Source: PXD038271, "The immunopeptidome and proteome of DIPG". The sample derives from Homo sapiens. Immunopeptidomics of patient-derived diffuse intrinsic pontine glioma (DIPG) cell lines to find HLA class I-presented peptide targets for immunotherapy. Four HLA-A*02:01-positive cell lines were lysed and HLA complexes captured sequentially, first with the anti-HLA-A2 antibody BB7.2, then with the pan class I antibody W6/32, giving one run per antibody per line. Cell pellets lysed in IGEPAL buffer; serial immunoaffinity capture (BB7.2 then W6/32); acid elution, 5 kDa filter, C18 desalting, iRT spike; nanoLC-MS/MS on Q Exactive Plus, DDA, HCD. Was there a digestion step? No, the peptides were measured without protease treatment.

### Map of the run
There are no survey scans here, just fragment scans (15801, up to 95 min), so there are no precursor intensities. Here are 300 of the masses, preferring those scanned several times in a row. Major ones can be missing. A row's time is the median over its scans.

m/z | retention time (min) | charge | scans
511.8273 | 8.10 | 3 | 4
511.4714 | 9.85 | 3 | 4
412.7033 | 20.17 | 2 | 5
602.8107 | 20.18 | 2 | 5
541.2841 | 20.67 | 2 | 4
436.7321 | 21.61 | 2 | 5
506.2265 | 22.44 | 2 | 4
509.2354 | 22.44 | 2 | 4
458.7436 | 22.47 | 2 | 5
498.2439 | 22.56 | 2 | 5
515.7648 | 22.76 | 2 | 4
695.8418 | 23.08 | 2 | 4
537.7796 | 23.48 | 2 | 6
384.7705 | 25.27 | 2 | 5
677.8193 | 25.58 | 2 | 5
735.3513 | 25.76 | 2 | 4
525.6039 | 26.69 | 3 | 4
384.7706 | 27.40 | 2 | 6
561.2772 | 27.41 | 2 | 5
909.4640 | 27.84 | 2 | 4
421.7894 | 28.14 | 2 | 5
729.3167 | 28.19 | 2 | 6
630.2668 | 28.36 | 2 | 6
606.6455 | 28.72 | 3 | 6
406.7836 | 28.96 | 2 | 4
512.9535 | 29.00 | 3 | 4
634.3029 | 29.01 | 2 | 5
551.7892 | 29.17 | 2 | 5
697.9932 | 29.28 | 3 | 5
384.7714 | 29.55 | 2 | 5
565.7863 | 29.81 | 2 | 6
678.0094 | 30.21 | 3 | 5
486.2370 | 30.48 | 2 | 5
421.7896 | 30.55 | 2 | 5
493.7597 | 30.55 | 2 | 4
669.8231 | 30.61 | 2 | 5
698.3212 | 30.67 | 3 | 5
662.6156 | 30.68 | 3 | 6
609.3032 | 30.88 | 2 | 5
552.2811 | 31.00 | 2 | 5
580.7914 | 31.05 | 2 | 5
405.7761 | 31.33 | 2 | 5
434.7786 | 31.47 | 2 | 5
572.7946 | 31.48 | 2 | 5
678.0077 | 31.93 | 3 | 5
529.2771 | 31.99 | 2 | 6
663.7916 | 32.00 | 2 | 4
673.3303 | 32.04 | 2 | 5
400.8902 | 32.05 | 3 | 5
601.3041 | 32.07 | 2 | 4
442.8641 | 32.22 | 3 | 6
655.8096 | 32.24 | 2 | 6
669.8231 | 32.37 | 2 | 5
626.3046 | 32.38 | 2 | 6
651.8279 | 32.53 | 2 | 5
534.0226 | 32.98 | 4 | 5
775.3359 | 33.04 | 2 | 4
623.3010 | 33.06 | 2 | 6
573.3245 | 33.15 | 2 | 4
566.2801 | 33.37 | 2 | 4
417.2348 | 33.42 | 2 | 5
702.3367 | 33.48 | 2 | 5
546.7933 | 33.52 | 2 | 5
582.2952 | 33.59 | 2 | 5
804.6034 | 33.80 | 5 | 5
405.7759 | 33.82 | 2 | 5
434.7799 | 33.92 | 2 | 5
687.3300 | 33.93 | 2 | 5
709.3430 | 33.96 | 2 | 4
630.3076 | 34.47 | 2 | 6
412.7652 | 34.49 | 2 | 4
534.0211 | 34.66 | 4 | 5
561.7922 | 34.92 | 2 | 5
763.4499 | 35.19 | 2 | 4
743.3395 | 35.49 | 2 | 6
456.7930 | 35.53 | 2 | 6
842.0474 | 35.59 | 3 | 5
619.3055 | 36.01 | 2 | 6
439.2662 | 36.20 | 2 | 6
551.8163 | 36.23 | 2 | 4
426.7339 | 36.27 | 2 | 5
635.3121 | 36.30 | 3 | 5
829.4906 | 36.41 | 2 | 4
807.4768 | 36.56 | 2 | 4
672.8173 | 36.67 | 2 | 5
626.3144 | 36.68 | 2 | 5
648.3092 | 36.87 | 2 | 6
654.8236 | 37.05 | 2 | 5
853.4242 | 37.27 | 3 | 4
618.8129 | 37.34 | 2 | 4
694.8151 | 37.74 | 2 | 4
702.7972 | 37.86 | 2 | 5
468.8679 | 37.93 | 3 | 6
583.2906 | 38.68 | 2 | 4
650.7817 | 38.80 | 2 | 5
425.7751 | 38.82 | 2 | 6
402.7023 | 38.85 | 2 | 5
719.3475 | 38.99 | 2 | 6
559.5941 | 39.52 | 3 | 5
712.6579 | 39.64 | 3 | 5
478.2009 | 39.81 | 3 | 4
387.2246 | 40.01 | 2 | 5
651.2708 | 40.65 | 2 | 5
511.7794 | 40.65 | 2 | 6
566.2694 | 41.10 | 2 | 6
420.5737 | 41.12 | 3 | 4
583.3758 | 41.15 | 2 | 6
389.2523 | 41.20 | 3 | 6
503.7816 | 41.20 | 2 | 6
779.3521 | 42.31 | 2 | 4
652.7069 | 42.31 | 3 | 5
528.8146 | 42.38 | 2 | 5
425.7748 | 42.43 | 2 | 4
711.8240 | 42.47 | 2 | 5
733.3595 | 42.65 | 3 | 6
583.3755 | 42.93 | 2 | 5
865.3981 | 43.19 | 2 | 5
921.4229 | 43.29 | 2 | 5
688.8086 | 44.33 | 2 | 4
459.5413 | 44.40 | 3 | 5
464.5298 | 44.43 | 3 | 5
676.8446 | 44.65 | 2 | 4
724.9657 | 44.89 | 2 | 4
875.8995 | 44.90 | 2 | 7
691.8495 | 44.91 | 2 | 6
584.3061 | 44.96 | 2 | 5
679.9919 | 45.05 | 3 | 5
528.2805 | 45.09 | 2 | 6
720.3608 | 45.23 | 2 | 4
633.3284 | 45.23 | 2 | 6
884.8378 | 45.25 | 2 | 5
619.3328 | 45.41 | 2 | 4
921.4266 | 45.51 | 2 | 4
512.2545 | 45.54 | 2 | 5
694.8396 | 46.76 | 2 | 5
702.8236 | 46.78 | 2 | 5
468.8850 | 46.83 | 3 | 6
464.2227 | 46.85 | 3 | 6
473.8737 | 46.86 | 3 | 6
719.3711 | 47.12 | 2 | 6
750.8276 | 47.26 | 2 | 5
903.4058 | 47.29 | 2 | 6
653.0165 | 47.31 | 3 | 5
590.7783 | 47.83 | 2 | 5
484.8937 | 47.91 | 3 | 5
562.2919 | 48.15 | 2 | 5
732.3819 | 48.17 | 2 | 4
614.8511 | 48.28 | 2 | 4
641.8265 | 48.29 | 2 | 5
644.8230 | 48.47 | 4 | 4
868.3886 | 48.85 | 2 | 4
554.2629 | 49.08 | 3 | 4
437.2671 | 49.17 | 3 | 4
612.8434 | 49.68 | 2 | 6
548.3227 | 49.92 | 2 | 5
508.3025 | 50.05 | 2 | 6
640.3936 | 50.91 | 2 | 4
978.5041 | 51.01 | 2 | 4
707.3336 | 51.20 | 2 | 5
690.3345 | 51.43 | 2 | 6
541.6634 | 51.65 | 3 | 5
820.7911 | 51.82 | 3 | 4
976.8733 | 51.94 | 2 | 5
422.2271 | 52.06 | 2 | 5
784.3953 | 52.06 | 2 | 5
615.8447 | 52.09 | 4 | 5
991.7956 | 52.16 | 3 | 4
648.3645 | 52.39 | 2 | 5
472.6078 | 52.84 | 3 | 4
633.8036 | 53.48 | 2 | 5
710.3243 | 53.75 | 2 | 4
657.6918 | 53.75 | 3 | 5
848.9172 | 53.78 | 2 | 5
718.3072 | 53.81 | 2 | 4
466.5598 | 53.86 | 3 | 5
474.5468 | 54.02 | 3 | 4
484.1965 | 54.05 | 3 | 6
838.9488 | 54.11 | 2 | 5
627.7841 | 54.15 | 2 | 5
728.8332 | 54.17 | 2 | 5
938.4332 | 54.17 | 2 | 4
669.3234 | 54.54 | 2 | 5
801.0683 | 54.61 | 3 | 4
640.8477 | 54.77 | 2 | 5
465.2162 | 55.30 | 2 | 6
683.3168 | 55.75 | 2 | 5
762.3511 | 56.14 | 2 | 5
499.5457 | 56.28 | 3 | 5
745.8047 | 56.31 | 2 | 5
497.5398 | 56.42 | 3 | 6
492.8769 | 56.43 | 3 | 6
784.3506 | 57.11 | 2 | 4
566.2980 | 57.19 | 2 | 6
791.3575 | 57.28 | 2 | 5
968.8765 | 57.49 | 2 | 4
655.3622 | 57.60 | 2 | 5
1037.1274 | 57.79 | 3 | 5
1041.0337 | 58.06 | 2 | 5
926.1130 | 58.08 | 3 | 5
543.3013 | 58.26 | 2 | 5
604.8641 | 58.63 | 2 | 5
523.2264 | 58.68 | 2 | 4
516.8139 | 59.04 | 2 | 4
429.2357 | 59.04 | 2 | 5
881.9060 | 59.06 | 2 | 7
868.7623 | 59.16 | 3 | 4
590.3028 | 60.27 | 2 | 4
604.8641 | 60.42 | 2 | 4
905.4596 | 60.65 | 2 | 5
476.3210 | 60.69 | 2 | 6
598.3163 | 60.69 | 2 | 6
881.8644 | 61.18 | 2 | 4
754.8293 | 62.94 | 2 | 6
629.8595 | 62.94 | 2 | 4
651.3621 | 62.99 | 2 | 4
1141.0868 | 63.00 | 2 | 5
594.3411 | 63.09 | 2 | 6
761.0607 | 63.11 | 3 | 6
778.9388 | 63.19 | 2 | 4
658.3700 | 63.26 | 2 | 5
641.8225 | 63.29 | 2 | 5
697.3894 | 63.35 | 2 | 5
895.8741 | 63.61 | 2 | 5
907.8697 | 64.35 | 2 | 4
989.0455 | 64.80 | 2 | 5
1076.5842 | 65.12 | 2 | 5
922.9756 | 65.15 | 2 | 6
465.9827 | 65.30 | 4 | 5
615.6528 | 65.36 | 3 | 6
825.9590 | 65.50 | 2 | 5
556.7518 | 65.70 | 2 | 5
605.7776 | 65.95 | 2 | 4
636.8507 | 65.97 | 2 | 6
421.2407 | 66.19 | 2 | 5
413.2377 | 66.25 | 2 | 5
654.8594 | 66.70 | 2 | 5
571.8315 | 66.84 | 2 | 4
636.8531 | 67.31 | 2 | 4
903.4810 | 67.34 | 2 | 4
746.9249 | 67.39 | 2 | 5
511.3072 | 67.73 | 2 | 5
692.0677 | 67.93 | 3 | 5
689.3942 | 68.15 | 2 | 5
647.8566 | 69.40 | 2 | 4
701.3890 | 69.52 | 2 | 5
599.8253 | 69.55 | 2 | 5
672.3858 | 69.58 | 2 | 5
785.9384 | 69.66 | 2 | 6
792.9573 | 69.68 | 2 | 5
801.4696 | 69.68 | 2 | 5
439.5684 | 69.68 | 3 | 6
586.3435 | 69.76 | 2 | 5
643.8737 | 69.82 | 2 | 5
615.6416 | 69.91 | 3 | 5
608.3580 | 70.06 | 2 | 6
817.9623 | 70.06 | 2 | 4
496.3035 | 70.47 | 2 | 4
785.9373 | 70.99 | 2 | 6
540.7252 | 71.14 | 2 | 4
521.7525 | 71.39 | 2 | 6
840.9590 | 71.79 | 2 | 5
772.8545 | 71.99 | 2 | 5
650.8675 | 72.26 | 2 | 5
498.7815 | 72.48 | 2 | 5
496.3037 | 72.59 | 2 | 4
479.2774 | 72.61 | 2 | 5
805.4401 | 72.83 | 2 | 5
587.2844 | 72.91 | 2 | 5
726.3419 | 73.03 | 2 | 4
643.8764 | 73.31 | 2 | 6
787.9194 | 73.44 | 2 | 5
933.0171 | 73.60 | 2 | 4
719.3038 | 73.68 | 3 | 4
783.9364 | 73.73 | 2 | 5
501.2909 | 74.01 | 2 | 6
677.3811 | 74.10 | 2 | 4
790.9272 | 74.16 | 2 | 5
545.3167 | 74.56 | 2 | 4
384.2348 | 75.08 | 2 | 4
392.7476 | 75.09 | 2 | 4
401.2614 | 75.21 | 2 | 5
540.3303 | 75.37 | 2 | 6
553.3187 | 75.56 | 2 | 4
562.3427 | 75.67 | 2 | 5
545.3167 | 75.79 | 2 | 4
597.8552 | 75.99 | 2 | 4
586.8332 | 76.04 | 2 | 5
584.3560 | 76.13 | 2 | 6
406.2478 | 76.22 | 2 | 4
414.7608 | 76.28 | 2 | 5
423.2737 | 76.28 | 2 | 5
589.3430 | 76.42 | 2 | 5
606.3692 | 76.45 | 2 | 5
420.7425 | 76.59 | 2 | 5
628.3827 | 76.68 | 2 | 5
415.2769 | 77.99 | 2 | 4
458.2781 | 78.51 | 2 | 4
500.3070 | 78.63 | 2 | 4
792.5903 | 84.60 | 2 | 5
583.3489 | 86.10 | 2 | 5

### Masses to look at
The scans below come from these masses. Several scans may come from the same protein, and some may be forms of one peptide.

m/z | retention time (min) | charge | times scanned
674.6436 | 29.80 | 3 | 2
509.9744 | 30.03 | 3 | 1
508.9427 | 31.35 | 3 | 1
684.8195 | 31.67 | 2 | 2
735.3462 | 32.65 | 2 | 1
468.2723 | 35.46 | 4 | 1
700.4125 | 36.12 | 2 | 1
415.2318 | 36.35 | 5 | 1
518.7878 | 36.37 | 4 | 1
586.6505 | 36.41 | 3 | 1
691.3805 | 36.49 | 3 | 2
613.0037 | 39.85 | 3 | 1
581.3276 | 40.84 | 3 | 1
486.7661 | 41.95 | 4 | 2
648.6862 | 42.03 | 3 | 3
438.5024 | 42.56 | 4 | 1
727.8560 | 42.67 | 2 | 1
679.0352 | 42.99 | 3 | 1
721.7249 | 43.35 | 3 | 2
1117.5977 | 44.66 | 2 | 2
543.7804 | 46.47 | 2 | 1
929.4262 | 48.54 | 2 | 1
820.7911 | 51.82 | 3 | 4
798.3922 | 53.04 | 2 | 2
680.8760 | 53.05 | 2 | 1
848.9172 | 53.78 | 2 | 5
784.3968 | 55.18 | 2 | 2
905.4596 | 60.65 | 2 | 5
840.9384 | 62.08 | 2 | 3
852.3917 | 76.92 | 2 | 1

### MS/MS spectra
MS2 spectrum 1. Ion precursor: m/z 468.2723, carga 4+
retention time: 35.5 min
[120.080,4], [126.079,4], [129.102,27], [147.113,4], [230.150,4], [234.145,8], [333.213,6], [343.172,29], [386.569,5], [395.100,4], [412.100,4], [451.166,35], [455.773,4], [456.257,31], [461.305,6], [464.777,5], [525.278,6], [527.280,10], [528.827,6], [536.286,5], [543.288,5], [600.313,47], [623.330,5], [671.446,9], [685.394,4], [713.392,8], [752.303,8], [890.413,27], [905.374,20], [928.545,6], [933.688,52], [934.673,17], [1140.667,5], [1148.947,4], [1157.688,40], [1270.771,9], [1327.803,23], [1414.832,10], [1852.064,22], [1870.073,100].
Fragment assignments: 147.113 [y1] | 234.145 [y2] | 333.213 [y3] | 461.305 [y4] | 671.446 [y6] | 928.545 [y8] | 464.777 [y8^2] | 528.827 [y9^2] | 1157.688 [y10] | 386.569 [y10^3] | 1270.771 [y11] | 1327.803 [y12] | 1414.832 [y13] | 343.172 [b3] | 456.257 [b4] | 543.288 [b5] | 600.313 [b6] | 713.392 [b7] | 536.286 [b10^2] | 129.102 [y1-H2O] | 455.773 [y8-H2O^2] | 1140.667 [y10-NH3] | 525.278 [b5-H2O] | 685.394 [a7] | 1870.073 [parent] | 230.150 [internal-TK]
ID: RADLSGITKEQPLKVSK
Confidence: confident, 99%
Protein: Alpha-1-antiproteinase (SERPINA1, P34955, Bos taurus), a common contaminant

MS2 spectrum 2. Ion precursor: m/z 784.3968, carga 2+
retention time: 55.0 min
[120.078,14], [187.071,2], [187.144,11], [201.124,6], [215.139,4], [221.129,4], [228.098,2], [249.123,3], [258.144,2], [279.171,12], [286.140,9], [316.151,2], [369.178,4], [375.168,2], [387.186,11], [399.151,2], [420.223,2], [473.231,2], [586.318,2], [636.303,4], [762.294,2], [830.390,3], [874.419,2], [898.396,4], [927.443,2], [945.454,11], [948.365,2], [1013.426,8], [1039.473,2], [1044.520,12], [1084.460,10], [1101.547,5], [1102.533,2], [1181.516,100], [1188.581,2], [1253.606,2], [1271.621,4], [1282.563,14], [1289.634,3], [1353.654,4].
Fragment assignments: 279.171 [y2] | 1353.654 [y13] | 215.139 [b2] | 874.419 [b8] | 945.454 [b9] | 473.231 [b9^2] | 1044.520 [b10] | 1101.547 [b11] | 1188.581 [b12] | 1289.634 [b13] | 927.443 [b9-H2O] | 1271.621 [b13-H2O] | 636.303 [b13-H2O^2] | 187.144 [a2]
ID: TIDEKGTEAVGSTFL
Confidence: confident, 99%
Protein: Alpha-1-antiproteinase (SERPINA1, P34955, Bos taurus), a common contaminant

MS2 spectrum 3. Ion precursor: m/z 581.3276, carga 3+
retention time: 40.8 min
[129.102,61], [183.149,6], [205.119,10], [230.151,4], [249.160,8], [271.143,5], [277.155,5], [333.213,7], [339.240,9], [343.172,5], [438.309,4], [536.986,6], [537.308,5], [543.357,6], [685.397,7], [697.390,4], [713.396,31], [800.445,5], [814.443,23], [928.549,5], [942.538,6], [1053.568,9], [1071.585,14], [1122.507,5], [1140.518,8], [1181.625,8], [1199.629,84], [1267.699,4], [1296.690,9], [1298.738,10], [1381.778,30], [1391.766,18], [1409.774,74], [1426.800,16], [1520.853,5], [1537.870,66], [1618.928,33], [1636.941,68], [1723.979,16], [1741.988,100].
Compared with scan 1, this peptide measures about 128.10 Da lighter. Shared peaks include that scan's b3 and b7. Moved by the same mass: that scan's y3 to 205.119 (y2 here), y4 to 333.213 (y3 here), y8 to 800.445 (y7 here).
Fragment assignments: 205.119 [y2] | 333.213 [y3] | 800.445 [y7] | 928.549 [y8] | 343.172 [b3] | 713.396 [b7] | 814.443 [b8] | 942.538 [b9] | 1071.585 [b10] | 1199.629 [b11] | 1296.690 [b12] | 1409.774 [b13] | 1537.870 [b14] | 1636.941 [b15] | 1053.568 [b10-H2O] | 1181.625 [b11-H2O] | 1391.766 [b13-H2O] | 1520.853 [b14-NH3] | 1618.928 [b15-H2O] | 685.397 [a7] | 1381.778 [a13] | 1741.988 [parent] | 230.151 [internal-TK] | 339.240 [internal-PLK] | 438.309 [internal-PLKV]
ID: RADLSGITKEQPLKVS
Confidence: fairly confident, 90%
Protein: Alpha-1-antiproteinase (SERPINA1, P34955, Bos taurus), a common contaminant

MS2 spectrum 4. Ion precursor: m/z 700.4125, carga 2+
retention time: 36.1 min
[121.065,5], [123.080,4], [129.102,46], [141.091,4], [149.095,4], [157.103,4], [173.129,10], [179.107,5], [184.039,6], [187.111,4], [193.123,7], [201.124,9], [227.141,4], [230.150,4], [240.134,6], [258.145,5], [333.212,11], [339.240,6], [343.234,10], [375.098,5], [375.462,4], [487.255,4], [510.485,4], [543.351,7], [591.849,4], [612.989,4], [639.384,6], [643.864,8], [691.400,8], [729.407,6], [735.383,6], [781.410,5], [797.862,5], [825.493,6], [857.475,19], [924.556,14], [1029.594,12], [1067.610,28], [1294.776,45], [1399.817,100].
Compared with scan 3, the neutral mass is about 342.15 Da lighter. Recurring here: that scan's y3. Moved by the same mass: scan 3's b11 to 857.475 (b8 here), b13 to 1067.610 (b10 here), b15 to 1294.776 (b12 here).
Fragment assignments: 333.212 [y3] | 543.351 [y5] | 1029.594 [y9] | 643.864 [y12^2] | 201.124 [b2] | 258.145 [b3] | 729.407 [b7] | 857.475 [b8] | 1067.610 [b10] | 1294.776 [b12] | 187.111 [y2-H2O] | 591.849 [y11-NH3^2] | 240.134 [b3-H2O] | 639.384 [b12-NH3^2] | 173.129 [a2] | 230.150 [a3] | 691.400 [parent-H2O^2] | 1399.817 [parent] | 339.240 [internal-PLK] | 343.234 [internal-ITK] | 487.255 [internal-TKEQ]
ID: LSGITKEQPLKVS
Confidence: confident, 99%
Protein: Alpha-1-antiproteinase (SERPINA1, P34955, Bos taurus), a common contaminant

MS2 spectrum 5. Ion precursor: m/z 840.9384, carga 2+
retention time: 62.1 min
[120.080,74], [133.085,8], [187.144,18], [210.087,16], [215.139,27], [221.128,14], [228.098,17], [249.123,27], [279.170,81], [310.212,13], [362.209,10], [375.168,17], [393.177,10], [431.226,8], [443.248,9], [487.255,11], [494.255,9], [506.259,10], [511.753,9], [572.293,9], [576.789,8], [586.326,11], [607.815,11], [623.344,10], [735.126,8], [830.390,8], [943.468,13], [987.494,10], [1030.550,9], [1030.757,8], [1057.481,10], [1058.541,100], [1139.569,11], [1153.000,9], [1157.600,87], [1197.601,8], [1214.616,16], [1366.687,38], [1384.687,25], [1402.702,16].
Compared with scan 2, this peptide measures about 113.08 Da heavier. The peaks in common include that scan's y2. Shifted by that mass: that scan's b8 to 987.494 (b9 here), b9 to 1058.541 (b10 here), b10 to 1157.600 (b11 here), b11 to 1214.616 (b12 here), b13 to 1402.702 (b14 here).
Fragment assignments: 279.170 [y2] | 623.344 [y6] | 215.139 [b2] | 443.248 [b4] | 572.293 [b5] | 987.494 [b9] | 494.255 [b9^2] | 1058.541 [b10] | 1157.600 [b11] | 1214.616 [b12] | 607.815 [b12^2] | 1402.702 [b14] | 362.209 [y3-H2O] | 506.259 [y5-H2O] | 310.212 [b3-H2O] | 1197.601 [b12-NH3] | 1384.687 [b14-H2O] | 187.144 [a2] | 221.128 [internal-TF-CO] | 249.123 [internal-TF] | 393.177 [internal-GSTF] | 120.080 [imm F]
ID: LTIDEKGTEAVGSTFL
Confidence: confident, 99%
Protein: Alpha-1-antiproteinase (SERPINA1, P34955, Bos taurus), a common contaminant

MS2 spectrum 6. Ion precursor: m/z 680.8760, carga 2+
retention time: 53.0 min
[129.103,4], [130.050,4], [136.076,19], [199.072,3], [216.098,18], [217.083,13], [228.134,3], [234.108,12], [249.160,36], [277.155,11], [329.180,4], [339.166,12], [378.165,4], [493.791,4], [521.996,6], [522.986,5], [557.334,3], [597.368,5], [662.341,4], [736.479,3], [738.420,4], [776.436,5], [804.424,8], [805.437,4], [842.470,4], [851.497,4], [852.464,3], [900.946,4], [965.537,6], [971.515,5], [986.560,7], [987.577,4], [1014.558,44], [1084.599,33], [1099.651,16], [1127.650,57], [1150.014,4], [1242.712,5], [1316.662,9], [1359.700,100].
Fragment assignments: 234.108 [y2] | 557.334 [y5] | 842.470 [y7] | 971.515 [y8] | 1084.599 [y9] | 277.155 [b2] | 804.424 [b6] | 1014.558 [b8] | 1127.650 [b9] | 216.098 [y2-H2O] | 217.083 [y2-NH3] | 329.180 [y3-H2O] | 249.160 [a2] | 986.560 [a8] | 1099.651 [a9] | 228.134 [internal-IN] | 136.076 [imm Y]
ID: YIIEREPLINT
Confidence: confident, 99%
Protein: Trafficking protein particle complex subunit 5 (TRAPPC5, Q8IUR0)

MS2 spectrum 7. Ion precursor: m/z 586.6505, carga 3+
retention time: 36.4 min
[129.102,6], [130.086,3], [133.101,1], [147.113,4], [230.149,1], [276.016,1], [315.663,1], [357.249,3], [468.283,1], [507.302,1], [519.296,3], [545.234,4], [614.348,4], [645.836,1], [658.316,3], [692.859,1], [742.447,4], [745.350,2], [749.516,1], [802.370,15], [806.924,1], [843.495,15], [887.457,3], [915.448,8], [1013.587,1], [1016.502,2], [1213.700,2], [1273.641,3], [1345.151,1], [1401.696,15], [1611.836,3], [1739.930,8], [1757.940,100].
Fragment assignments: 147.113 [y1] | 357.249 [y3] | 614.348 [y5] | 742.447 [y6] | 843.495 [y7] | 507.302 [y9^2] | 519.296 [y14^3] | 545.234 [b5] | 658.316 [b6] | 745.350 [b7] | 802.370 [b8] | 915.448 [b9] | 1016.502 [b10] | 1273.641 [b12] | 1401.696 [b13] | 1611.836 [b15] | 129.102 [y1-H2O] | 130.086 [y1-NH3] | 468.283 [y4-NH3] | 887.457 [a9] | 1757.940 [parent] | 230.149 [internal-TK]
ID: SDRADLSGITKEQPLK
Confidence: confident, 99%
Protein: Alpha-1-antiproteinase (SERPINA1, P34955, Bos taurus), a common contaminant

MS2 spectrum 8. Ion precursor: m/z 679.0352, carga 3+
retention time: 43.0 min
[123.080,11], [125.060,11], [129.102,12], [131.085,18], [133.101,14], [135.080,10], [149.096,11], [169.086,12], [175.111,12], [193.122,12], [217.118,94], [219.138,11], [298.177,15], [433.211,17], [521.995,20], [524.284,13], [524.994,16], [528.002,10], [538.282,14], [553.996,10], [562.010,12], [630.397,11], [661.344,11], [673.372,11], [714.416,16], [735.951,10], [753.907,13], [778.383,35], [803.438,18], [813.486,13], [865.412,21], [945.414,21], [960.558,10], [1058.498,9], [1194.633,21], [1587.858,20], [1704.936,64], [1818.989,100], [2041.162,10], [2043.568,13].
Fragment assignments: 217.118 [y2] | 714.416 [y7] | 813.486 [y8] | 960.558 [y9] | 778.383 [b6] | 865.412 [b7] | 433.211 [b7^2] | 538.282 [b9^2] | 661.344 [b11^2] | 753.907 [b13^2] | 803.438 [b14^2] | 1704.936 [b15] | 1818.989 [b16] | 1587.858 [b14-H2O] | 673.372 [parent-NH3^3] | 298.177 [internal-SPL]
ID: YDRNTKSPLFVGKVVNPT
Confidence: confident, 99%
Protein: Alpha-1-antiproteinase (SERPINA1, P34955, Bos taurus), a common contaminant

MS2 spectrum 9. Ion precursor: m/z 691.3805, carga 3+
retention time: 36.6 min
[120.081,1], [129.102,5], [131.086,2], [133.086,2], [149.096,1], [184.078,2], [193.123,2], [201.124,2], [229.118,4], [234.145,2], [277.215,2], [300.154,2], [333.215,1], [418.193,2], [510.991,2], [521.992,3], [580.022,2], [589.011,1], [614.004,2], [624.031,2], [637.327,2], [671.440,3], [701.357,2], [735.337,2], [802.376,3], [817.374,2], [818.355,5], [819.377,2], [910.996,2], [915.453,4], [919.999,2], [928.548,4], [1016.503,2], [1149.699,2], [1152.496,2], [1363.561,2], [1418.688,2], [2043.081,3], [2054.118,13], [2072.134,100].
Relative to scan 1, the neutral mass is about 202.06 Da heavier. The peaks in common include that scan's y2, y3, y6 and y8. Shifted by that mass, divided by the ion's charge: that scan's b6 to 802.376 (b8 here), b7 to 915.453 (b9 here), b10^2 to 637.327 (b12^2 here).
Fragment assignments: 234.145 [y2] | 333.215 [y3] | 671.440 [y6] | 928.548 [y8] | 624.031 [y17^3] | 802.376 [b8] | 915.453 [b9] | 1016.503 [b10] | 637.327 [b12^2] | 701.357 [b13^2] | 919.999 [b17^2] | 129.102 [y1-H2O] | 910.996 [b17-H2O^2] | 2072.134 [parent]
ID: SDRADLSGITKEQPLKVSK
Confidence: fairly confident, 90%
Protein: Alpha-1-antiproteinase (SERPINA1, P34955, Bos taurus), a common contaminant

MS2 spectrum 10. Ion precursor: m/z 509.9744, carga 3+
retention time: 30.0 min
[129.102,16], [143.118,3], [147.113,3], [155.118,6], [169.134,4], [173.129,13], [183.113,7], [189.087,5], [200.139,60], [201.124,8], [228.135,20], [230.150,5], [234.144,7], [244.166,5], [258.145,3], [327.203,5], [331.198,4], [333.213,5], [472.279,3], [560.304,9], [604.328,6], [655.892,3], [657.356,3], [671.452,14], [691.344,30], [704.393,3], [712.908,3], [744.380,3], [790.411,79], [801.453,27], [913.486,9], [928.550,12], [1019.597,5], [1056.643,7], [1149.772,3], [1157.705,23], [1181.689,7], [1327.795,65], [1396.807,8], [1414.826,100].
Against scan 4, the neutral mass is about 128.09 Da heavier. The peaks in common include scan 4's b2 and b3. Moved by the same mass: that scan's y5 to 671.452 (y6 here), y9 to 1157.705 (y10 here).
Fragment assignments: 147.113 [y1] | 234.144 [y2] | 333.213 [y3] | 671.452 [y6] | 928.550 [y8] | 1056.643 [y9] | 1157.705 [y10] | 1327.795 [y12] | 1414.826 [y13] | 201.124 [b2] | 258.145 [b3] | 472.279 [b5] | 129.102 [y1-H2O] | 655.892 [y12-NH3^2] | 1396.807 [y13-H2O] | 183.113 [b2-H2O] | 173.129 [a2] | 230.150 [a3]
ID: LSGITKEQPLKVSK
Confidence: confident, 99%
Protein: Alpha-1-antiproteinase (SERPINA1, P34955, Bos taurus), a common contaminant

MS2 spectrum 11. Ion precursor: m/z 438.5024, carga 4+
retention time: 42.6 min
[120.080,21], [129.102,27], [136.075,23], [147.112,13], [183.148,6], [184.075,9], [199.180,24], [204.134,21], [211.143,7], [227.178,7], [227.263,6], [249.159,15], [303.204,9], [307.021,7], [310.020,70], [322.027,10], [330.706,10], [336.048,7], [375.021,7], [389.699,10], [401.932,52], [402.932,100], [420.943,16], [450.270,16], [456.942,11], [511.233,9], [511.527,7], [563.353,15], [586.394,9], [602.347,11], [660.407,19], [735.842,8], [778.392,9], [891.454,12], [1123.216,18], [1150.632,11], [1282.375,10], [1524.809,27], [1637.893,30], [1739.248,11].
Fragment assignments: 147.112 [y1] | 204.134 [y2] | 303.204 [y3] | 450.270 [y4] | 563.353 [y5] | 660.407 [y6] | 330.706 [y6^2] | 1524.809 [y13] | 1637.893 [y14] | 227.178 [b2] | 129.102 [y1-H2O] | 199.180 [a2] | 120.080 [imm F] | 136.075 [imm Y]
ID: ILYDRNTKSPLFVGK
Confidence: confident, 99%
Protein: Alpha-1-antiproteinase (SERPINA1, P34955, Bos taurus), a common contaminant

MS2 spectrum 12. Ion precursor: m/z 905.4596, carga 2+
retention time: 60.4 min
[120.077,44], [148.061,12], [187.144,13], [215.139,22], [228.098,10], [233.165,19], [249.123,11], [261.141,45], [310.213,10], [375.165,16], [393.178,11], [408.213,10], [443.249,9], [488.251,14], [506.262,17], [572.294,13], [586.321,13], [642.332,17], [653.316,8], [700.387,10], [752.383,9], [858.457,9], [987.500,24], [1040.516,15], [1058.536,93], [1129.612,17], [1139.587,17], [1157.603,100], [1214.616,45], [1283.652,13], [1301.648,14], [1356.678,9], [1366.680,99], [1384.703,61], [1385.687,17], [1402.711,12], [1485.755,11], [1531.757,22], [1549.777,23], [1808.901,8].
Against scan 5, the neutral mass is about 129.04 Da heavier. The peaks in common include that scan's b2, b4, b5, b9, b10, b11, b12 and b14. Shifted by that mass: that scan's y2 to 408.213 (y3 here), y6 to 752.383 (y7 here).
Fragment assignments: 148.061 [y1] | 261.141 [y2] | 408.213 [y3] | 653.316 [y6] | 752.383 [y7] | 215.139 [b2] | 443.249 [b4] | 572.294 [b5] | 700.387 [b6] | 858.457 [b8] | 987.500 [b9] | 1058.536 [b10] | 1157.603 [b11] | 1214.616 [b12] | 1301.648 [b13] | 1402.711 [b14] | 1549.777 [b15] | 310.213 [b3-H2O] | 1139.587 [b11-H2O] | 1283.652 [b13-H2O] | 642.332 [b13-H2O^2] | 1384.703 [b14-H2O] | 1385.687 [b14-NH3] | 1531.757 [b15-H2O] | 187.144 [a2] | 1129.612 [a11] | 249.123 [internal-TF] | 393.178 [internal-GSTF]
ID: LTIDEKGTEAVGSTFLE
Confidence: confident, 99%
Protein: Alpha-1-antiproteinase (SERPINA1, P34955, Bos taurus), a common contaminant

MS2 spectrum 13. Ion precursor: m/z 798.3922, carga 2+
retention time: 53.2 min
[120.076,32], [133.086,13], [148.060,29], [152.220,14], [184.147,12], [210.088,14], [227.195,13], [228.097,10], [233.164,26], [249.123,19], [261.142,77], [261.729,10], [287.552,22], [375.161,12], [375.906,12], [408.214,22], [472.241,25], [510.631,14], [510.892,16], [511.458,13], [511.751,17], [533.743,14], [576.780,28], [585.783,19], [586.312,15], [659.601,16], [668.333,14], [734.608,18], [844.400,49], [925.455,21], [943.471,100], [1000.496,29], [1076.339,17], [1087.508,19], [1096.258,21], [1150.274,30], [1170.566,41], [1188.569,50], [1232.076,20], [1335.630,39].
Compared with scan 12, this peptide measures about 214.13 Da lighter. The peaks in common include that scan's y1, y2 and y3. Shifted by that mass: that scan's b10 to 844.400 (b8 here), b11 to 943.471 (b9 here), b12 to 1000.496 (b10 here), b13 to 1087.508 (b11 here), b14 to 1188.569 (b12 here).
Fragment assignments: 148.060 [y1] | 261.142 [y2] | 408.214 [y3] | 844.400 [b8] | 943.471 [b9] | 472.241 [b9^2] | 1000.496 [b10] | 1087.508 [b11] | 1188.569 [b12] | 1335.630 [b13] | 668.333 [b13^2] | 925.455 [b9-H2O] | 1170.566 [b12-H2O] | 585.783 [b12-H2O^2] | 249.123 [internal-TF]
ID: IDEKGTEAVGSTFLE
Confidence: confident, 99%
Protein: Alpha-1-antiproteinase (SERPINA1, P34955, Bos taurus), a common contaminant

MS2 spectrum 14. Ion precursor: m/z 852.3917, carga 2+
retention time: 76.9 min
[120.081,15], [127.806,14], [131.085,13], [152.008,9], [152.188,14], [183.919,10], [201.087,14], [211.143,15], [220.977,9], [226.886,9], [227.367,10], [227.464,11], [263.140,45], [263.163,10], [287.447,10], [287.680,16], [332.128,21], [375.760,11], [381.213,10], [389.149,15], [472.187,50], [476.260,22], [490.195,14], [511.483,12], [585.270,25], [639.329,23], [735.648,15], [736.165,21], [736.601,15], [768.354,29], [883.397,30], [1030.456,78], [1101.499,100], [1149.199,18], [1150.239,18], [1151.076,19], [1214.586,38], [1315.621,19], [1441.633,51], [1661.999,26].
Fragment assignments: 263.140 [y2] | 476.260 [y4] | 639.329 [y5] | 768.354 [y6] | 883.397 [y7] | 1030.456 [y8] | 1101.499 [y9] | 1214.586 [y10] | 1315.621 [y11] | 201.087 [b2] | 332.128 [b3] | 389.149 [b4] | 490.195 [b5] | 1441.633 [b13] | 472.187 [b5-H2O] | 585.270 [b6-H2O] | 120.081 [imm F]
ID: (ac)-ASMGTLAFDEYGRPF
Confidence: confident, 99%
Protein: T-complex protein 1 subunit epsilon (CCT5, P48643)

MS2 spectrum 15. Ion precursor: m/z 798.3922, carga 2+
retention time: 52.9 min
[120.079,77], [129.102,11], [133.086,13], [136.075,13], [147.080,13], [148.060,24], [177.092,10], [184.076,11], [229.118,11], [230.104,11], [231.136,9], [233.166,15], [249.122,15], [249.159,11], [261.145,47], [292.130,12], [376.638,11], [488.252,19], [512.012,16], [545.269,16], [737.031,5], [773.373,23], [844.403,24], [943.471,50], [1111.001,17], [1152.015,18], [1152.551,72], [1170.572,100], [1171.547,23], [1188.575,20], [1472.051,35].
Same precursor as scan 13 and at about the same time. The peaks in common include that scan's b8, b9, b12, y1 and y2.
Fragment assignments: 148.060 [y1] | 261.145 [y2] | 229.118 [b2] | 773.373 [b7] | 844.403 [b8] | 943.471 [b9] | 1188.575 [b12] | 1170.572 [b12-H2O] | 1171.547 [b12-NH3] | 249.122 [internal-TF] | 120.079 [imm F]
ID: IDEKGTEAVGSTFLE
Confidence: confident, 99%
Protein: Alpha-1-antiproteinase (SERPINA1, P34955, Bos taurus), a common contaminant

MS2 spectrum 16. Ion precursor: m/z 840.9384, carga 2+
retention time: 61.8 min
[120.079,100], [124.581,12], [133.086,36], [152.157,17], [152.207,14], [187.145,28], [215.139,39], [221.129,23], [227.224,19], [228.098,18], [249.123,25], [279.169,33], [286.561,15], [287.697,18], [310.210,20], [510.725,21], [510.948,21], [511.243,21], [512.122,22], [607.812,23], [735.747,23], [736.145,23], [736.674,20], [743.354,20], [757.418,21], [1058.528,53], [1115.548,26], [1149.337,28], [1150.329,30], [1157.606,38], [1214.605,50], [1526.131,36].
The same precursor as scan 5 and at about the same time. Recurring here: that scan's b2, b10, b11, b12, b12^2 and y2.
Fragment assignments: 279.169 [y2] | 215.139 [b2] | 757.418 [b7] | 1058.528 [b10] | 1157.606 [b11] | 1214.605 [b12] | 607.812 [b12^2] | 310.210 [b3-H2O] | 187.145 [a2] | 221.129 [internal-TF-CO] | 249.123 [internal-TF] | 120.079 [imm F]
ID: LTIDEKGTEAVGSTFL
Confidence: fairly confident, 90%
Protein: Alpha-1-antiproteinase (SERPINA1, P34955, Bos taurus), a common contaminant

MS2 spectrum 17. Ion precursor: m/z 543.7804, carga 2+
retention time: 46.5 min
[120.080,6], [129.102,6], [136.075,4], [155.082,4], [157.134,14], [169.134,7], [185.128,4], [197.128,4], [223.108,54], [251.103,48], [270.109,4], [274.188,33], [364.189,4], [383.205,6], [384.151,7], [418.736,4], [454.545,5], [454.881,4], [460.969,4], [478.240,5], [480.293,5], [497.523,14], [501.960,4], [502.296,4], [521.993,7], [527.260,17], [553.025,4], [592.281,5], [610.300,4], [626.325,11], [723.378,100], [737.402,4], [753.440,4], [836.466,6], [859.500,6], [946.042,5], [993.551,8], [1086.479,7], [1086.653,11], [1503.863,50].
Fragment assignments: 383.205 [y3] | 527.260 [y5] | 626.325 [y6] | 723.378 [y7] | 836.466 [y8] | 418.736 [y8^2] | 251.103 [b2] | 364.189 [b3] | 478.240 [b9^2] | 223.108 [a2] | 169.134 [internal-PV-CO] | 197.128 [internal-PV] | 136.075 [imm Y]
ID: SYLPVGSHNL
Confidence: confident, 99%
Protein: DNA polymerase epsilon catalytic subunit A (POLE, Q07864)

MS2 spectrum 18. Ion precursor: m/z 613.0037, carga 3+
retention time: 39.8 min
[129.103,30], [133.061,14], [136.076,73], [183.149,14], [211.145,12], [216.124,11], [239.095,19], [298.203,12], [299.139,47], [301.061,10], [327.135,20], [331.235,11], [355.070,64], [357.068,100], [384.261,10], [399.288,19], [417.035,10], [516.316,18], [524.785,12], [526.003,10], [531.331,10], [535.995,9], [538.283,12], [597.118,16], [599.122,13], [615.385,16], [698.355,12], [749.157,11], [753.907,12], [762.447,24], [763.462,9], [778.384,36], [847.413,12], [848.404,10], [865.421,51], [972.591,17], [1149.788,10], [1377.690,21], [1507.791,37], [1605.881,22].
Against scan 8, this peptide measures about 198.09 Da lighter. The peaks in common include scan 8's b6, b7, b9^2 and b13^2. Moved by the same mass: scan 8's y7 to 516.316 (y5 here), y8 to 615.385 (y6 here), y9 to 762.447 (y7 here).
Fragment assignments: 133.061 [y1] | 516.316 [y5] | 615.385 [y6] | 762.447 [y7] | 972.591 [y9] | 778.384 [b6] | 865.421 [b7] | 538.283 [b9^2] | 753.907 [b13^2] | 1605.881 [b14] | 847.413 [b7-H2O] | 384.261 [internal-VGKV] | 136.076 [imm Y]
ID: YDRNTKSPLFVGKVVN
Confidence: confident, 99%
Protein: Alpha-1-antiproteinase (SERPINA1, P34955, Bos taurus), a common contaminant

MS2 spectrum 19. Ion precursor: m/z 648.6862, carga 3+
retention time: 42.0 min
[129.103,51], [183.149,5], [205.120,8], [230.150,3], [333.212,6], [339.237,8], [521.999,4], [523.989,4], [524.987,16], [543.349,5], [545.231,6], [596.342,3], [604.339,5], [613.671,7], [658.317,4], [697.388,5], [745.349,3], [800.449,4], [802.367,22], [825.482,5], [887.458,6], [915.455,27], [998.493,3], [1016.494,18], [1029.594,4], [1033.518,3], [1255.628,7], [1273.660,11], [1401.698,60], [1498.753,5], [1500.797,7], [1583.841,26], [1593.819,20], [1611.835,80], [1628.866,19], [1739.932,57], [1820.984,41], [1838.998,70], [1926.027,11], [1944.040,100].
Against scan 9, the neutral mass is about 128.08 Da lighter. Recurring here: that scan's b8, b9 and b10. Shifted by that mass: that scan's y6 to 543.349 (y5 here), y8 to 800.449 (y7 here).
Fragment assignments: 205.120 [y2] | 333.212 [y3] | 543.349 [y5] | 800.449 [y7] | 1029.594 [y9] | 545.231 [b5] | 658.317 [b6] | 745.349 [b7] | 802.367 [b8] | 915.455 [b9] | 1016.494 [b10] | 1401.698 [b13] | 1498.753 [b14] | 1611.835 [b15] | 1739.932 [b16] | 1838.998 [b17] | 998.493 [b10-H2O] | 1255.628 [b12-H2O] | 1593.819 [b15-H2O] | 1820.984 [b17-H2O] | 887.458 [a9] | 1583.841 [a15] | 1944.040 [parent] | 230.150 [internal-TK] | 339.237 [internal-PLK]
ID: SDRADLSGITKEQPLKVS
Confidence: confident, 99%
Protein: Alpha-1-antiproteinase (SERPINA1, P34955, Bos taurus), a common contaminant

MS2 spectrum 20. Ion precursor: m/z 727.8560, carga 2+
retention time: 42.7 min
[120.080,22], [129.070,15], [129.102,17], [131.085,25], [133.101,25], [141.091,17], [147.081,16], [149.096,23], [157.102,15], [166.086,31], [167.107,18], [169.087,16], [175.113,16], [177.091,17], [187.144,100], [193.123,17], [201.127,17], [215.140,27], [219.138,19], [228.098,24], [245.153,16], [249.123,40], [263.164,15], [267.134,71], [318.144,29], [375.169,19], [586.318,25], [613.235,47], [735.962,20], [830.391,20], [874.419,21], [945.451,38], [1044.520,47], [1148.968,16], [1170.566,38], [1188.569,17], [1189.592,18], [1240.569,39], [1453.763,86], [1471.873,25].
Relative to scan 2, this peptide measures about 113.08 Da lighter. Shared peaks include that scan's b2, b8, b9, b10 and b12. Shifted by that mass: scan 2's y2 to 166.086 (y1 here), y13 to 1240.569 (y12 here).
Fragment assignments: 166.086 [y1] | 267.134 [y2] | 1240.569 [y12] | 215.140 [b2] | 874.419 [b8] | 945.451 [b9] | 1044.520 [b10] | 1188.569 [b12] | 249.123 [y2-H2O] | 1170.566 [b12-H2O] | 187.144 [a2] | 120.080 [imm F]
ID: TIDEKGTEAVGSTF
Confidence: fairly confident, 90%
Protein: Alpha-1-antiproteinase (SERPINA1, P34955, Bos taurus), a common contaminant

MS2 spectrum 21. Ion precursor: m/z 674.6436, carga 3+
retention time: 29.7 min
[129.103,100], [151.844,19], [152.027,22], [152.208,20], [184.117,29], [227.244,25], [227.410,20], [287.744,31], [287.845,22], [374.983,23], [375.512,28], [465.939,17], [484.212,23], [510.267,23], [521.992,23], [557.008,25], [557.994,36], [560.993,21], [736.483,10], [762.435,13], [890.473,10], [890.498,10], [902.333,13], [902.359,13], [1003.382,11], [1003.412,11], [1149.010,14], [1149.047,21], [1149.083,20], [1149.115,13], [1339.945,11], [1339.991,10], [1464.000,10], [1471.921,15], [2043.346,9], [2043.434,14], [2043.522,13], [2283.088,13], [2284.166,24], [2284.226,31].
Fragment assignments: 484.212 [y4] | 902.359 [y8] | 1003.382 [y9] | 762.435 [b8] | 890.473 [b9] | 510.267 [b10^2] | 129.103 [a2]
ID: GVLQGHAVQETDDTSHQEA
Confidence: fairly confident, 90%
Protein: Alpha-1-antiproteinase (SERPINA1, P34955, Bos taurus), a common contaminant

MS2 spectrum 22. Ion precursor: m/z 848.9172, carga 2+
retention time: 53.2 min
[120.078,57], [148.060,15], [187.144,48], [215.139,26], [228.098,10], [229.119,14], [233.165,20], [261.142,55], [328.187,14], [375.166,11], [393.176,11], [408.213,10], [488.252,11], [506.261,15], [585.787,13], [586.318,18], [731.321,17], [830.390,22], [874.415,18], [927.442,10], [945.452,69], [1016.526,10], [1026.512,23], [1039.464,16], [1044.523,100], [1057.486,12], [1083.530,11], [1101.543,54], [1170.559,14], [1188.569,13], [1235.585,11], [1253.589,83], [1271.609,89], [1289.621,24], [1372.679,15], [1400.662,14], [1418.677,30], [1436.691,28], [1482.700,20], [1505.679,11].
Compared with scan 13, the neutral mass is about 101.05 Da heavier. The peaks in common include scan 13's y1, y2 and y3. Moved by the same mass: scan 13's b8 to 945.452 (b9 here), b9 to 1044.523 (b10 here), b10 to 1101.543 (b11 here), b11 to 1188.569 (b12 here), b12 to 1289.621 (b13 here).
Fragment assignments: 148.060 [y1] | 261.142 [y2] | 408.213 [y3] | 1482.700 [y14] | 215.139 [b2] | 874.415 [b8] | 945.452 [b9] | 1044.523 [b10] | 1101.543 [b11] | 1188.569 [b12] | 1289.621 [b13] | 1436.691 [b14] | 927.442 [b9-H2O] | 1026.512 [b10-H2O] | 1083.530 [b11-H2O] | 1170.559 [b12-H2O] | 585.787 [b12-H2O^2] | 1271.609 [b13-H2O] | 1418.677 [b14-H2O] | 187.144 [a2] | 1016.526 [a10] | 229.119 [internal-ID] | 393.176 [internal-GSTF]
ID: TIDEKGTEAVGSTFLE
Confidence: confident, 99%
Protein: Alpha-1-antiproteinase (SERPINA1, P34955, Bos taurus), a common contaminant

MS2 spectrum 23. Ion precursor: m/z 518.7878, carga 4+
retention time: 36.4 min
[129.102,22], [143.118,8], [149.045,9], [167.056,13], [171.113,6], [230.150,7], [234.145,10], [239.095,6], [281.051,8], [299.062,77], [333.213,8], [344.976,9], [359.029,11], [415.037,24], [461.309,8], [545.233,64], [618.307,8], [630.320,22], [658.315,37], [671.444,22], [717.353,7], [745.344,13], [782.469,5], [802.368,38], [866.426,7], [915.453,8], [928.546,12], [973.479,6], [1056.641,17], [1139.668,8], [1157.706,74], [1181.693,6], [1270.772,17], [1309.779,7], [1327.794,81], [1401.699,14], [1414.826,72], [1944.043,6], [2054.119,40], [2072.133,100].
Same neutral mass as scan 9, at another charge and at about the same time. Recurring here: that scan's b8, b9, y2, y3, y6 and y8.
Fragment assignments: 234.145 [y2] | 333.213 [y3] | 461.309 [y4] | 671.444 [y6] | 928.546 [y8] | 1056.641 [y9] | 1270.772 [y11] | 1327.794 [y12] | 1414.826 [y13] | 545.233 [b5] | 658.315 [b6] | 745.344 [b7] | 802.368 [b8] | 915.453 [b9] | 1401.699 [b13] | 129.102 [y1-H2O] | 782.469 [y7-NH3] | 1309.779 [y12-H2O] | 630.320 [a6] | 717.353 [a7] | 2072.133 [parent] | 143.118 [internal-GI-CO] | 171.113 [internal-GI] | 230.150 [internal-TK]
ID: SDRADLSGITKEQPLKVSK
Confidence: confident, 99%
Protein: Alpha-1-antiproteinase (SERPINA1, P34955, Bos taurus), a common contaminant

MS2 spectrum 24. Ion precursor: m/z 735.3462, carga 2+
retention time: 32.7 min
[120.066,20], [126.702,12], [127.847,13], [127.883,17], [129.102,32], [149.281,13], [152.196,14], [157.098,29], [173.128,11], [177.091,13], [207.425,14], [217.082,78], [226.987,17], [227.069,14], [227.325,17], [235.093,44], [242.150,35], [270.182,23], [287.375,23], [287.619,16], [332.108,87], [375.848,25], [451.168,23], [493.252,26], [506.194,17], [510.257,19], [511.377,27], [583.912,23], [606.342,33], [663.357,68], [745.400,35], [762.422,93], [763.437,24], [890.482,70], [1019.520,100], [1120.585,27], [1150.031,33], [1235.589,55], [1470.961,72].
Compared with scan 21, the neutral mass is about 552.23 Da lighter. The peaks in common include scan 21's b8, b9 and b10^2.
Fragment assignments: 120.066 [y1] | 235.093 [y2] | 451.168 [y4] | 157.098 [b2] | 270.182 [b3] | 663.357 [b7] | 762.422 [b8] | 890.482 [b9] | 1019.520 [b10] | 510.257 [b10^2] | 1120.585 [b11] | 1235.589 [b12] | 217.082 [y2-H2O] | 332.108 [y3-H2O] | 745.400 [b8-NH3] | 129.102 [a2] | 242.150 [internal-LQ]
ID: GVLQGHAVQETDDT
Confidence: confident, 99%
Protein: Alpha-1-antiproteinase (SERPINA1, P34955, Bos taurus), a common contaminant

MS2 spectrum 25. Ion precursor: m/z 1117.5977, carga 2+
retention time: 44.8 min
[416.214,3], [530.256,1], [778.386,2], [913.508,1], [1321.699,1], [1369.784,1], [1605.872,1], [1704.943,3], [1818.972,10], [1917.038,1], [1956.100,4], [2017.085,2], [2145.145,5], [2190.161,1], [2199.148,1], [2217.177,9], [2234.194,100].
Relative to scan 8, the neutral mass is about 199.10 Da heavier. Shared peaks include scan 8's b6, b15 and b16. Moved by the same mass: scan 8's y2 to 416.214 (y4 here), y7 to 913.508 (y9 here).
Fragment assignments: 416.214 [y4] | 530.256 [y5] | 913.508 [y9] | 1369.784 [y13] | 1956.100 [y18] | 778.386 [b6] | 1321.699 [b11] | 1605.872 [b14] | 1704.943 [b15] | 1818.972 [b16] | 2017.085 [b18] | 2145.145 [b19] | 2234.194 [parent]
ID: YDRNTKSPLFVGKVVNPTQA
Confidence: fairly confident, 90%
Protein: Alpha-1-antiproteinase (SERPINA1, P34955, Bos taurus), a common contaminant

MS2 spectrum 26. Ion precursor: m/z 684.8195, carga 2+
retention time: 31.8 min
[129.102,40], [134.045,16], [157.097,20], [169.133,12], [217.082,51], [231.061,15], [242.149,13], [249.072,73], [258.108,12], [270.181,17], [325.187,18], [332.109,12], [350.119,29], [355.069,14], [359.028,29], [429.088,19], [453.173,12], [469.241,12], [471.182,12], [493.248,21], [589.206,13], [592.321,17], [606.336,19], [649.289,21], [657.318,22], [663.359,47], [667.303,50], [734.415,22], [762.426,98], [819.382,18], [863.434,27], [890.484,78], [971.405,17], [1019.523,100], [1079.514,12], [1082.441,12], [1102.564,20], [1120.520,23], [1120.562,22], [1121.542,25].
Compared with scan 24, the neutral mass is about 101.05 Da lighter. Shared peaks include that scan's b2, b3, b7, b8, b9 and b10. Shifted by that mass: scan 24's y2 to 134.045 (y1 here), y4 to 350.119 (y3 here).
Fragment assignments: 134.045 [y1] | 249.072 [y2] | 350.119 [y3] | 971.405 [y9] | 157.097 [b2] | 270.181 [b3] | 592.321 [b6] | 663.359 [b7] | 762.426 [b8] | 890.484 [b9] | 1019.523 [b10] | 231.061 [y2-H2O] | 332.109 [y3-H2O] | 589.206 [y5-H2O] | 1082.441 [y10-NH3] | 1102.564 [b11-H2O] | 129.102 [a2] | 217.082 [internal-TD] | 242.149 [internal-LQ] | 258.108 [internal-QE]
ID: GVLQGHAVQETDD
Confidence: confident, 99%
Protein: Alpha-1-antiproteinase (SERPINA1, P34955, Bos taurus), a common contaminant

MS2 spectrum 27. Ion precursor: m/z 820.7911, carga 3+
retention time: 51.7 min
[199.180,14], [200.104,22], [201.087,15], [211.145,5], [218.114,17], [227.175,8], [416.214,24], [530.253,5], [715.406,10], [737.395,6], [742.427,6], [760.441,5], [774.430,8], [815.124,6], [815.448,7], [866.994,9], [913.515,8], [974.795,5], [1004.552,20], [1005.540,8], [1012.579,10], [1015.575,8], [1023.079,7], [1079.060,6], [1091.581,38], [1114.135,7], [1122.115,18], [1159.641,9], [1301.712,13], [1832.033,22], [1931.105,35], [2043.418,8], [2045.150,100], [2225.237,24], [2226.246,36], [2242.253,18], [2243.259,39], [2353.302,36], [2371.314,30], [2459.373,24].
Against scan 25, this peptide measures about 226.17 Da heavier. Recurring here: scan 25's y4, y5 and y9. Moved by the same mass: that scan's b6 to 1004.552 (b8 here), b14 to 1832.033 (b16 here), b15 to 1931.105 (b17 here), b16 to 2045.150 (b18 here), b18 to 2243.259 (b20 here).
Fragment assignments: 218.114 [y2] | 416.214 [y4] | 530.253 [y5] | 913.515 [y9] | 1012.579 [y10] | 1159.641 [y11] | 227.175 [b2] | 1004.552 [b8] | 1091.581 [b9] | 1301.712 [b11] | 774.430 [b13^2] | 866.994 [b15^2] | 1832.033 [b16] | 1931.105 [b17] | 2045.150 [b18] | 1023.079 [b18^2] | 2243.259 [b20] | 1122.115 [b20^2] | 2371.314 [b21] | 200.104 [y2-H2O] | 201.087 [y2-NH3] | 2225.237 [b20-H2O] | 2226.246 [b20-NH3] | 2353.302 [b21-H2O] | 199.180 [a2] | 815.124 [parent-NH3^3] | 211.145 [internal-PL]
ID: ILYDRNTKSPLFVGKVVNPTQA
Confidence: confident, 99%
Protein: Alpha-1-antiproteinase (SERPINA1, P34955, Bos taurus), a common contaminant

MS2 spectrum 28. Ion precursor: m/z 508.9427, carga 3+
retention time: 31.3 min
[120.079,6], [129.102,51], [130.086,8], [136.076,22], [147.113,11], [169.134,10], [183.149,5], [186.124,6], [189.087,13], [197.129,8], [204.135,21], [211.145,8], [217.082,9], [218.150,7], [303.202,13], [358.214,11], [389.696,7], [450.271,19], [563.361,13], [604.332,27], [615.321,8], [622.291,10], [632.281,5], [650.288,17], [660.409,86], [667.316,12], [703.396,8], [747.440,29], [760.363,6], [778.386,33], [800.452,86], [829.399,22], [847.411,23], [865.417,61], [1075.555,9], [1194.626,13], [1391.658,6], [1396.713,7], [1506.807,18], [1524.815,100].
Relative to scan 11, this peptide measures about 226.17 Da lighter. Shared peaks include that scan's y1, y2, y3, y4, y5 and y6.
Fragment assignments: 147.113 [y1] | 204.135 [y2] | 303.202 [y3] | 450.271 [y4] | 563.361 [y5] | 660.409 [y6] | 747.440 [y7] | 650.288 [b5] | 778.386 [b6] | 389.696 [b6^2] | 865.417 [b7] | 1075.555 [b9] | 129.102 [y1-H2O] | 130.086 [y1-NH3] | 186.124 [y2-H2O] | 632.281 [b5-H2O] | 847.411 [b7-H2O] | 622.291 [a5] | 1524.815 [parent] | 183.149 [internal-PL-CO] | 211.145 [internal-PL] | 358.214 [internal-PLF] | 120.079 [imm F] | 136.076 [imm Y]
ID: YDRNTKSPLFVGK
Confidence: confident, 99%
Protein: Alpha-1-antiproteinase (SERPINA1, P34955, Bos taurus), a common contaminant

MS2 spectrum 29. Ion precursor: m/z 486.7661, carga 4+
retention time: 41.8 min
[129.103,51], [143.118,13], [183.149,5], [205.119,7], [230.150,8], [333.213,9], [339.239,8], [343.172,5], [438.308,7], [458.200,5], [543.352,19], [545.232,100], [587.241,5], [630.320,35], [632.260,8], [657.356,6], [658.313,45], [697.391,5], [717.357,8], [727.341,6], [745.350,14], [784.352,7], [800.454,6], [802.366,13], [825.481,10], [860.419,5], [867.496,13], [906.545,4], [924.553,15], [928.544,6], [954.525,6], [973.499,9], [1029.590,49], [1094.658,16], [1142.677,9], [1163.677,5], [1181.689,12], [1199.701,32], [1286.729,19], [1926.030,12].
Same neutral mass as scan 19, at another charge and at about the same time. The peaks in common include scan 19's b6, b7, b8, y2, y3, y5, y7 and y9.
Fragment assignments: 205.119 [y2] | 333.213 [y3] | 543.352 [y5] | 800.454 [y7] | 928.544 [y8] | 1029.590 [y9] | 1142.677 [y10] | 1199.701 [y11] | 1286.729 [y12] | 545.232 [b5] | 658.313 [b6] | 745.350 [b7] | 802.366 [b8] | 1181.689 [y11-H2O] | 727.341 [b7-H2O] | 784.352 [b8-H2O] | 630.320 [a6] | 717.357 [a7] | 230.150 [internal-TK] | 339.239 [internal-PLK] | 343.172 [internal-DRA] | 438.308 [internal-PLKV] | 458.200 [internal-DRAD]
ID: SDRADLSGITKEQPLKVS
Confidence: confident, 99%
Protein: Alpha-1-antiproteinase (SERPINA1, P34955, Bos taurus), a common contaminant

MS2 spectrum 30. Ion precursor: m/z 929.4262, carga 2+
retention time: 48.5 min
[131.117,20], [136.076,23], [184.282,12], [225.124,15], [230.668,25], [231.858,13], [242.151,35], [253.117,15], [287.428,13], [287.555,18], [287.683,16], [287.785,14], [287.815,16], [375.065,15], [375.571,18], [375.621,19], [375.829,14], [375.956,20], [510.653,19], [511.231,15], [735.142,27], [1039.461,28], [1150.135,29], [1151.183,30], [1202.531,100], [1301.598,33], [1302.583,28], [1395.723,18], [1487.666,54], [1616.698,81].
Fragment assignments: 253.117 [y2] | 1039.461 [y9] | 1202.531 [y10] | 1301.598 [y11] | 1487.666 [y13] | 1616.698 [y14] | 242.151 [b2] | 511.231 [y9-H2O^2] | 225.124 [b2-NH3] | 136.076 [imm Y]
ID: LQEGEVYSADREDLYA
Confidence: fairly confident, 90%
Protein: Pre-mRNA-processing-splicing factor 8 (PRPF8, Q6P2Q9)

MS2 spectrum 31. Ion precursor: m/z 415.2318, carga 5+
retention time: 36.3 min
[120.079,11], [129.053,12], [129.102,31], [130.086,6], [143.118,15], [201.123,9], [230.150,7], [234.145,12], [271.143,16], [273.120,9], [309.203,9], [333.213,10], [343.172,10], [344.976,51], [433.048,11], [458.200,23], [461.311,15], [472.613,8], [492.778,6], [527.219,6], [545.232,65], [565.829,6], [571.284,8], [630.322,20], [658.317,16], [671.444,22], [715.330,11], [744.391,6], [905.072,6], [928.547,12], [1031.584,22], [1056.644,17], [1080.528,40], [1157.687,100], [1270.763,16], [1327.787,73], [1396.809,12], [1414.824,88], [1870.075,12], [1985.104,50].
Same neutral mass as scan 23, at another charge and at about the same time. Recurring here: that scan's y3, y4, y6, y8, y9, y11, y12 and y13.
Fragment assignments: 234.145 [y2] | 333.213 [y3] | 461.311 [y4] | 671.444 [y6] | 928.547 [y8] | 1056.644 [y9] | 1157.687 [y10] | 1270.763 [y11] | 1327.787 [y12] | 1414.824 [y13] | 1870.075 [y17] | 1985.104 [y18] | 545.232 [b5] | 273.120 [b5^2] | 658.317 [b6] | 129.102 [y1-H2O] | 130.086 [y1-NH3] | 1396.809 [y13-H2O] | 527.219 [b5-H2O] | 630.322 [a6] | 201.123 [internal-LS] | 230.150 [internal-TK] | 343.172 [internal-DRA] | 458.200 [internal-DRAD]
ID: SDRADLSGITKEQPLKVSK
Confidence: confident, 99%
Protein: Alpha-1-antiproteinase (SERPINA1, P34955, Bos taurus), a common contaminant

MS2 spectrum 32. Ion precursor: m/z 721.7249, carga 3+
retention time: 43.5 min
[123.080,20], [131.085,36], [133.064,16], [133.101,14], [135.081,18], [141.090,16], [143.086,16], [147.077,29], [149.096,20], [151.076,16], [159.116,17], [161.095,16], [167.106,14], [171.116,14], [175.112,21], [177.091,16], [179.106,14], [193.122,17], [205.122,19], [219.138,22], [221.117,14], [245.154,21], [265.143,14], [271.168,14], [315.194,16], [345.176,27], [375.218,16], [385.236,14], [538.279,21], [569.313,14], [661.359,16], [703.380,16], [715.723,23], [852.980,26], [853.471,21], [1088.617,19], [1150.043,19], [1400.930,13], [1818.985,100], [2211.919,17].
Relative to scan 8, this peptide measures about 128.07 Da heavier. Recurring here: scan 8's b9^2, b11^2 and b16. Moved by the same mass: scan 8's y9 to 1088.617 (y10 here).
Fragment assignments: 147.077 [y1] | 345.176 [y3] | 1088.617 [y10] | 538.279 [b9^2] | 661.359 [b11^2] | 852.980 [b15^2] | 1818.985 [b16] | 715.723 [parent-H2O^3]
ID: YDRNTKSPLFVGKVVNPTQ
Confidence: fairly confident, 90%
Protein: Alpha-1-antiproteinase (SERPINA1, P34955, Bos taurus), a common contaminant

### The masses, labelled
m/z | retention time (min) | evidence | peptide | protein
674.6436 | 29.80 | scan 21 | GVLQGHAVQETDDTSHQEA | SERPINA1 of Bos taurus, a contaminant
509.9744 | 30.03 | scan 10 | LSGITKEQPLKVSK | SERPINA1 of Bos taurus, a contaminant
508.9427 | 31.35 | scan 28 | YDRNTKSPLFVGK | SERPINA1 of Bos taurus, a contaminant
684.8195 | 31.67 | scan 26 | GVLQGHAVQETDD | SERPINA1 of Bos taurus, a contaminant
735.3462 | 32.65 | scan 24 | GVLQGHAVQETDDT | SERPINA1 of Bos taurus, a contaminant
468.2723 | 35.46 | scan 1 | RADLSGITKEQPLKVSK | SERPINA1 of Bos taurus, a contaminant
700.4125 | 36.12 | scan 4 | LSGITKEQPLKVS | SERPINA1 of Bos taurus, a contaminant
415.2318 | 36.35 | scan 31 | SDRADLSGITKEQPLKVSK | SERPINA1 of Bos taurus, a contaminant
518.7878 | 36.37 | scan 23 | SDRADLSGITKEQPLKVSK | SERPINA1 of Bos taurus, a contaminant
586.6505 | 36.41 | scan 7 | SDRADLSGITKEQPLK | SERPINA1 of Bos taurus, a contaminant
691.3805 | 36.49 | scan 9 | SDRADLSGITKEQPLKVSK | SERPINA1 of Bos taurus, a contaminant
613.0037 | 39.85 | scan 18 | YDRNTKSPLFVGKVVN | SERPINA1 of Bos taurus, a contaminant
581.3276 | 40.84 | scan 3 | RADLSGITKEQPLKVS | SERPINA1 of Bos taurus, a contaminant
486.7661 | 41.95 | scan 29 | SDRADLSGITKEQPLKVS | SERPINA1 of Bos taurus, a contaminant
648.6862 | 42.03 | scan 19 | SDRADLSGITKEQPLKVS | SERPINA1 of Bos taurus, a contaminant
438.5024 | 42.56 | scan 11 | ILYDRNTKSPLFVGK | SERPINA1 of Bos taurus, a contaminant
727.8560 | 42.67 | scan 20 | TIDEKGTEAVGSTF | SERPINA1 of Bos taurus, a contaminant
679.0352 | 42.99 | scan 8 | YDRNTKSPLFVGKVVNPT | SERPINA1 of Bos taurus, a contaminant
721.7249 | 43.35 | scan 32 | YDRNTKSPLFVGKVVNPTQ | SERPINA1 of Bos taurus, a contaminant
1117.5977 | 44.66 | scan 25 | YDRNTKSPLFVGKVVNPTQA | SERPINA1 of Bos taurus, a contaminant
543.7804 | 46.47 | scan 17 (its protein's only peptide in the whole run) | SYLPVGSHNL | POLE (rests on one peptide)
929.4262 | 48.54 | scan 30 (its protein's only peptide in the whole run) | LQEGEVYSADREDLYA | PRPF8 (rests on one peptide)
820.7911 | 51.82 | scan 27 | ILYDRNTKSPLFVGKVVNPTQA | SERPINA1 of Bos taurus, a contaminant
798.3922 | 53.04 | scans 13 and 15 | IDEKGTEAVGSTFLE | SERPINA1 of Bos taurus, a contaminant
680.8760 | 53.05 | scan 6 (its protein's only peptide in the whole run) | YIIEREPLINT | TRAPPC5 (rests on one peptide)
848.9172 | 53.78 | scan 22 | TIDEKGTEAVGSTFLE | SERPINA1 of Bos taurus, a contaminant
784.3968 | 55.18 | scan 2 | TIDEKGTEAVGSTFL | SERPINA1 of Bos taurus, a contaminant
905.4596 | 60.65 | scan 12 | LTIDEKGTEAVGSTFLE | SERPINA1 of Bos taurus, a contaminant
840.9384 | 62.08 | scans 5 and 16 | LTIDEKGTEAVGSTFL | SERPINA1 of Bos taurus, a contaminant
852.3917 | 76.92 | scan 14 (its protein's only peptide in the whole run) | (ac)-ASMGTLAFDEYGRPF | CCT5 (rests on one peptide)

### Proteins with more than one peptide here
- Scans 1, 2, 3, 4, 5, 7, 8, 9, 10, 11, 12, 13, 15, 16, 18, 19, 20, 21, 22, 23, 24, 25, 26, 27, 28, 29, 31 and 32: 23 peptides of Alpha-1-antiproteinase (SERPINA1, P34955, Bos taurus), a common contaminant. These scans cover residues 25-43, 335-353, 360-376 and 395-416 of its 416 residues.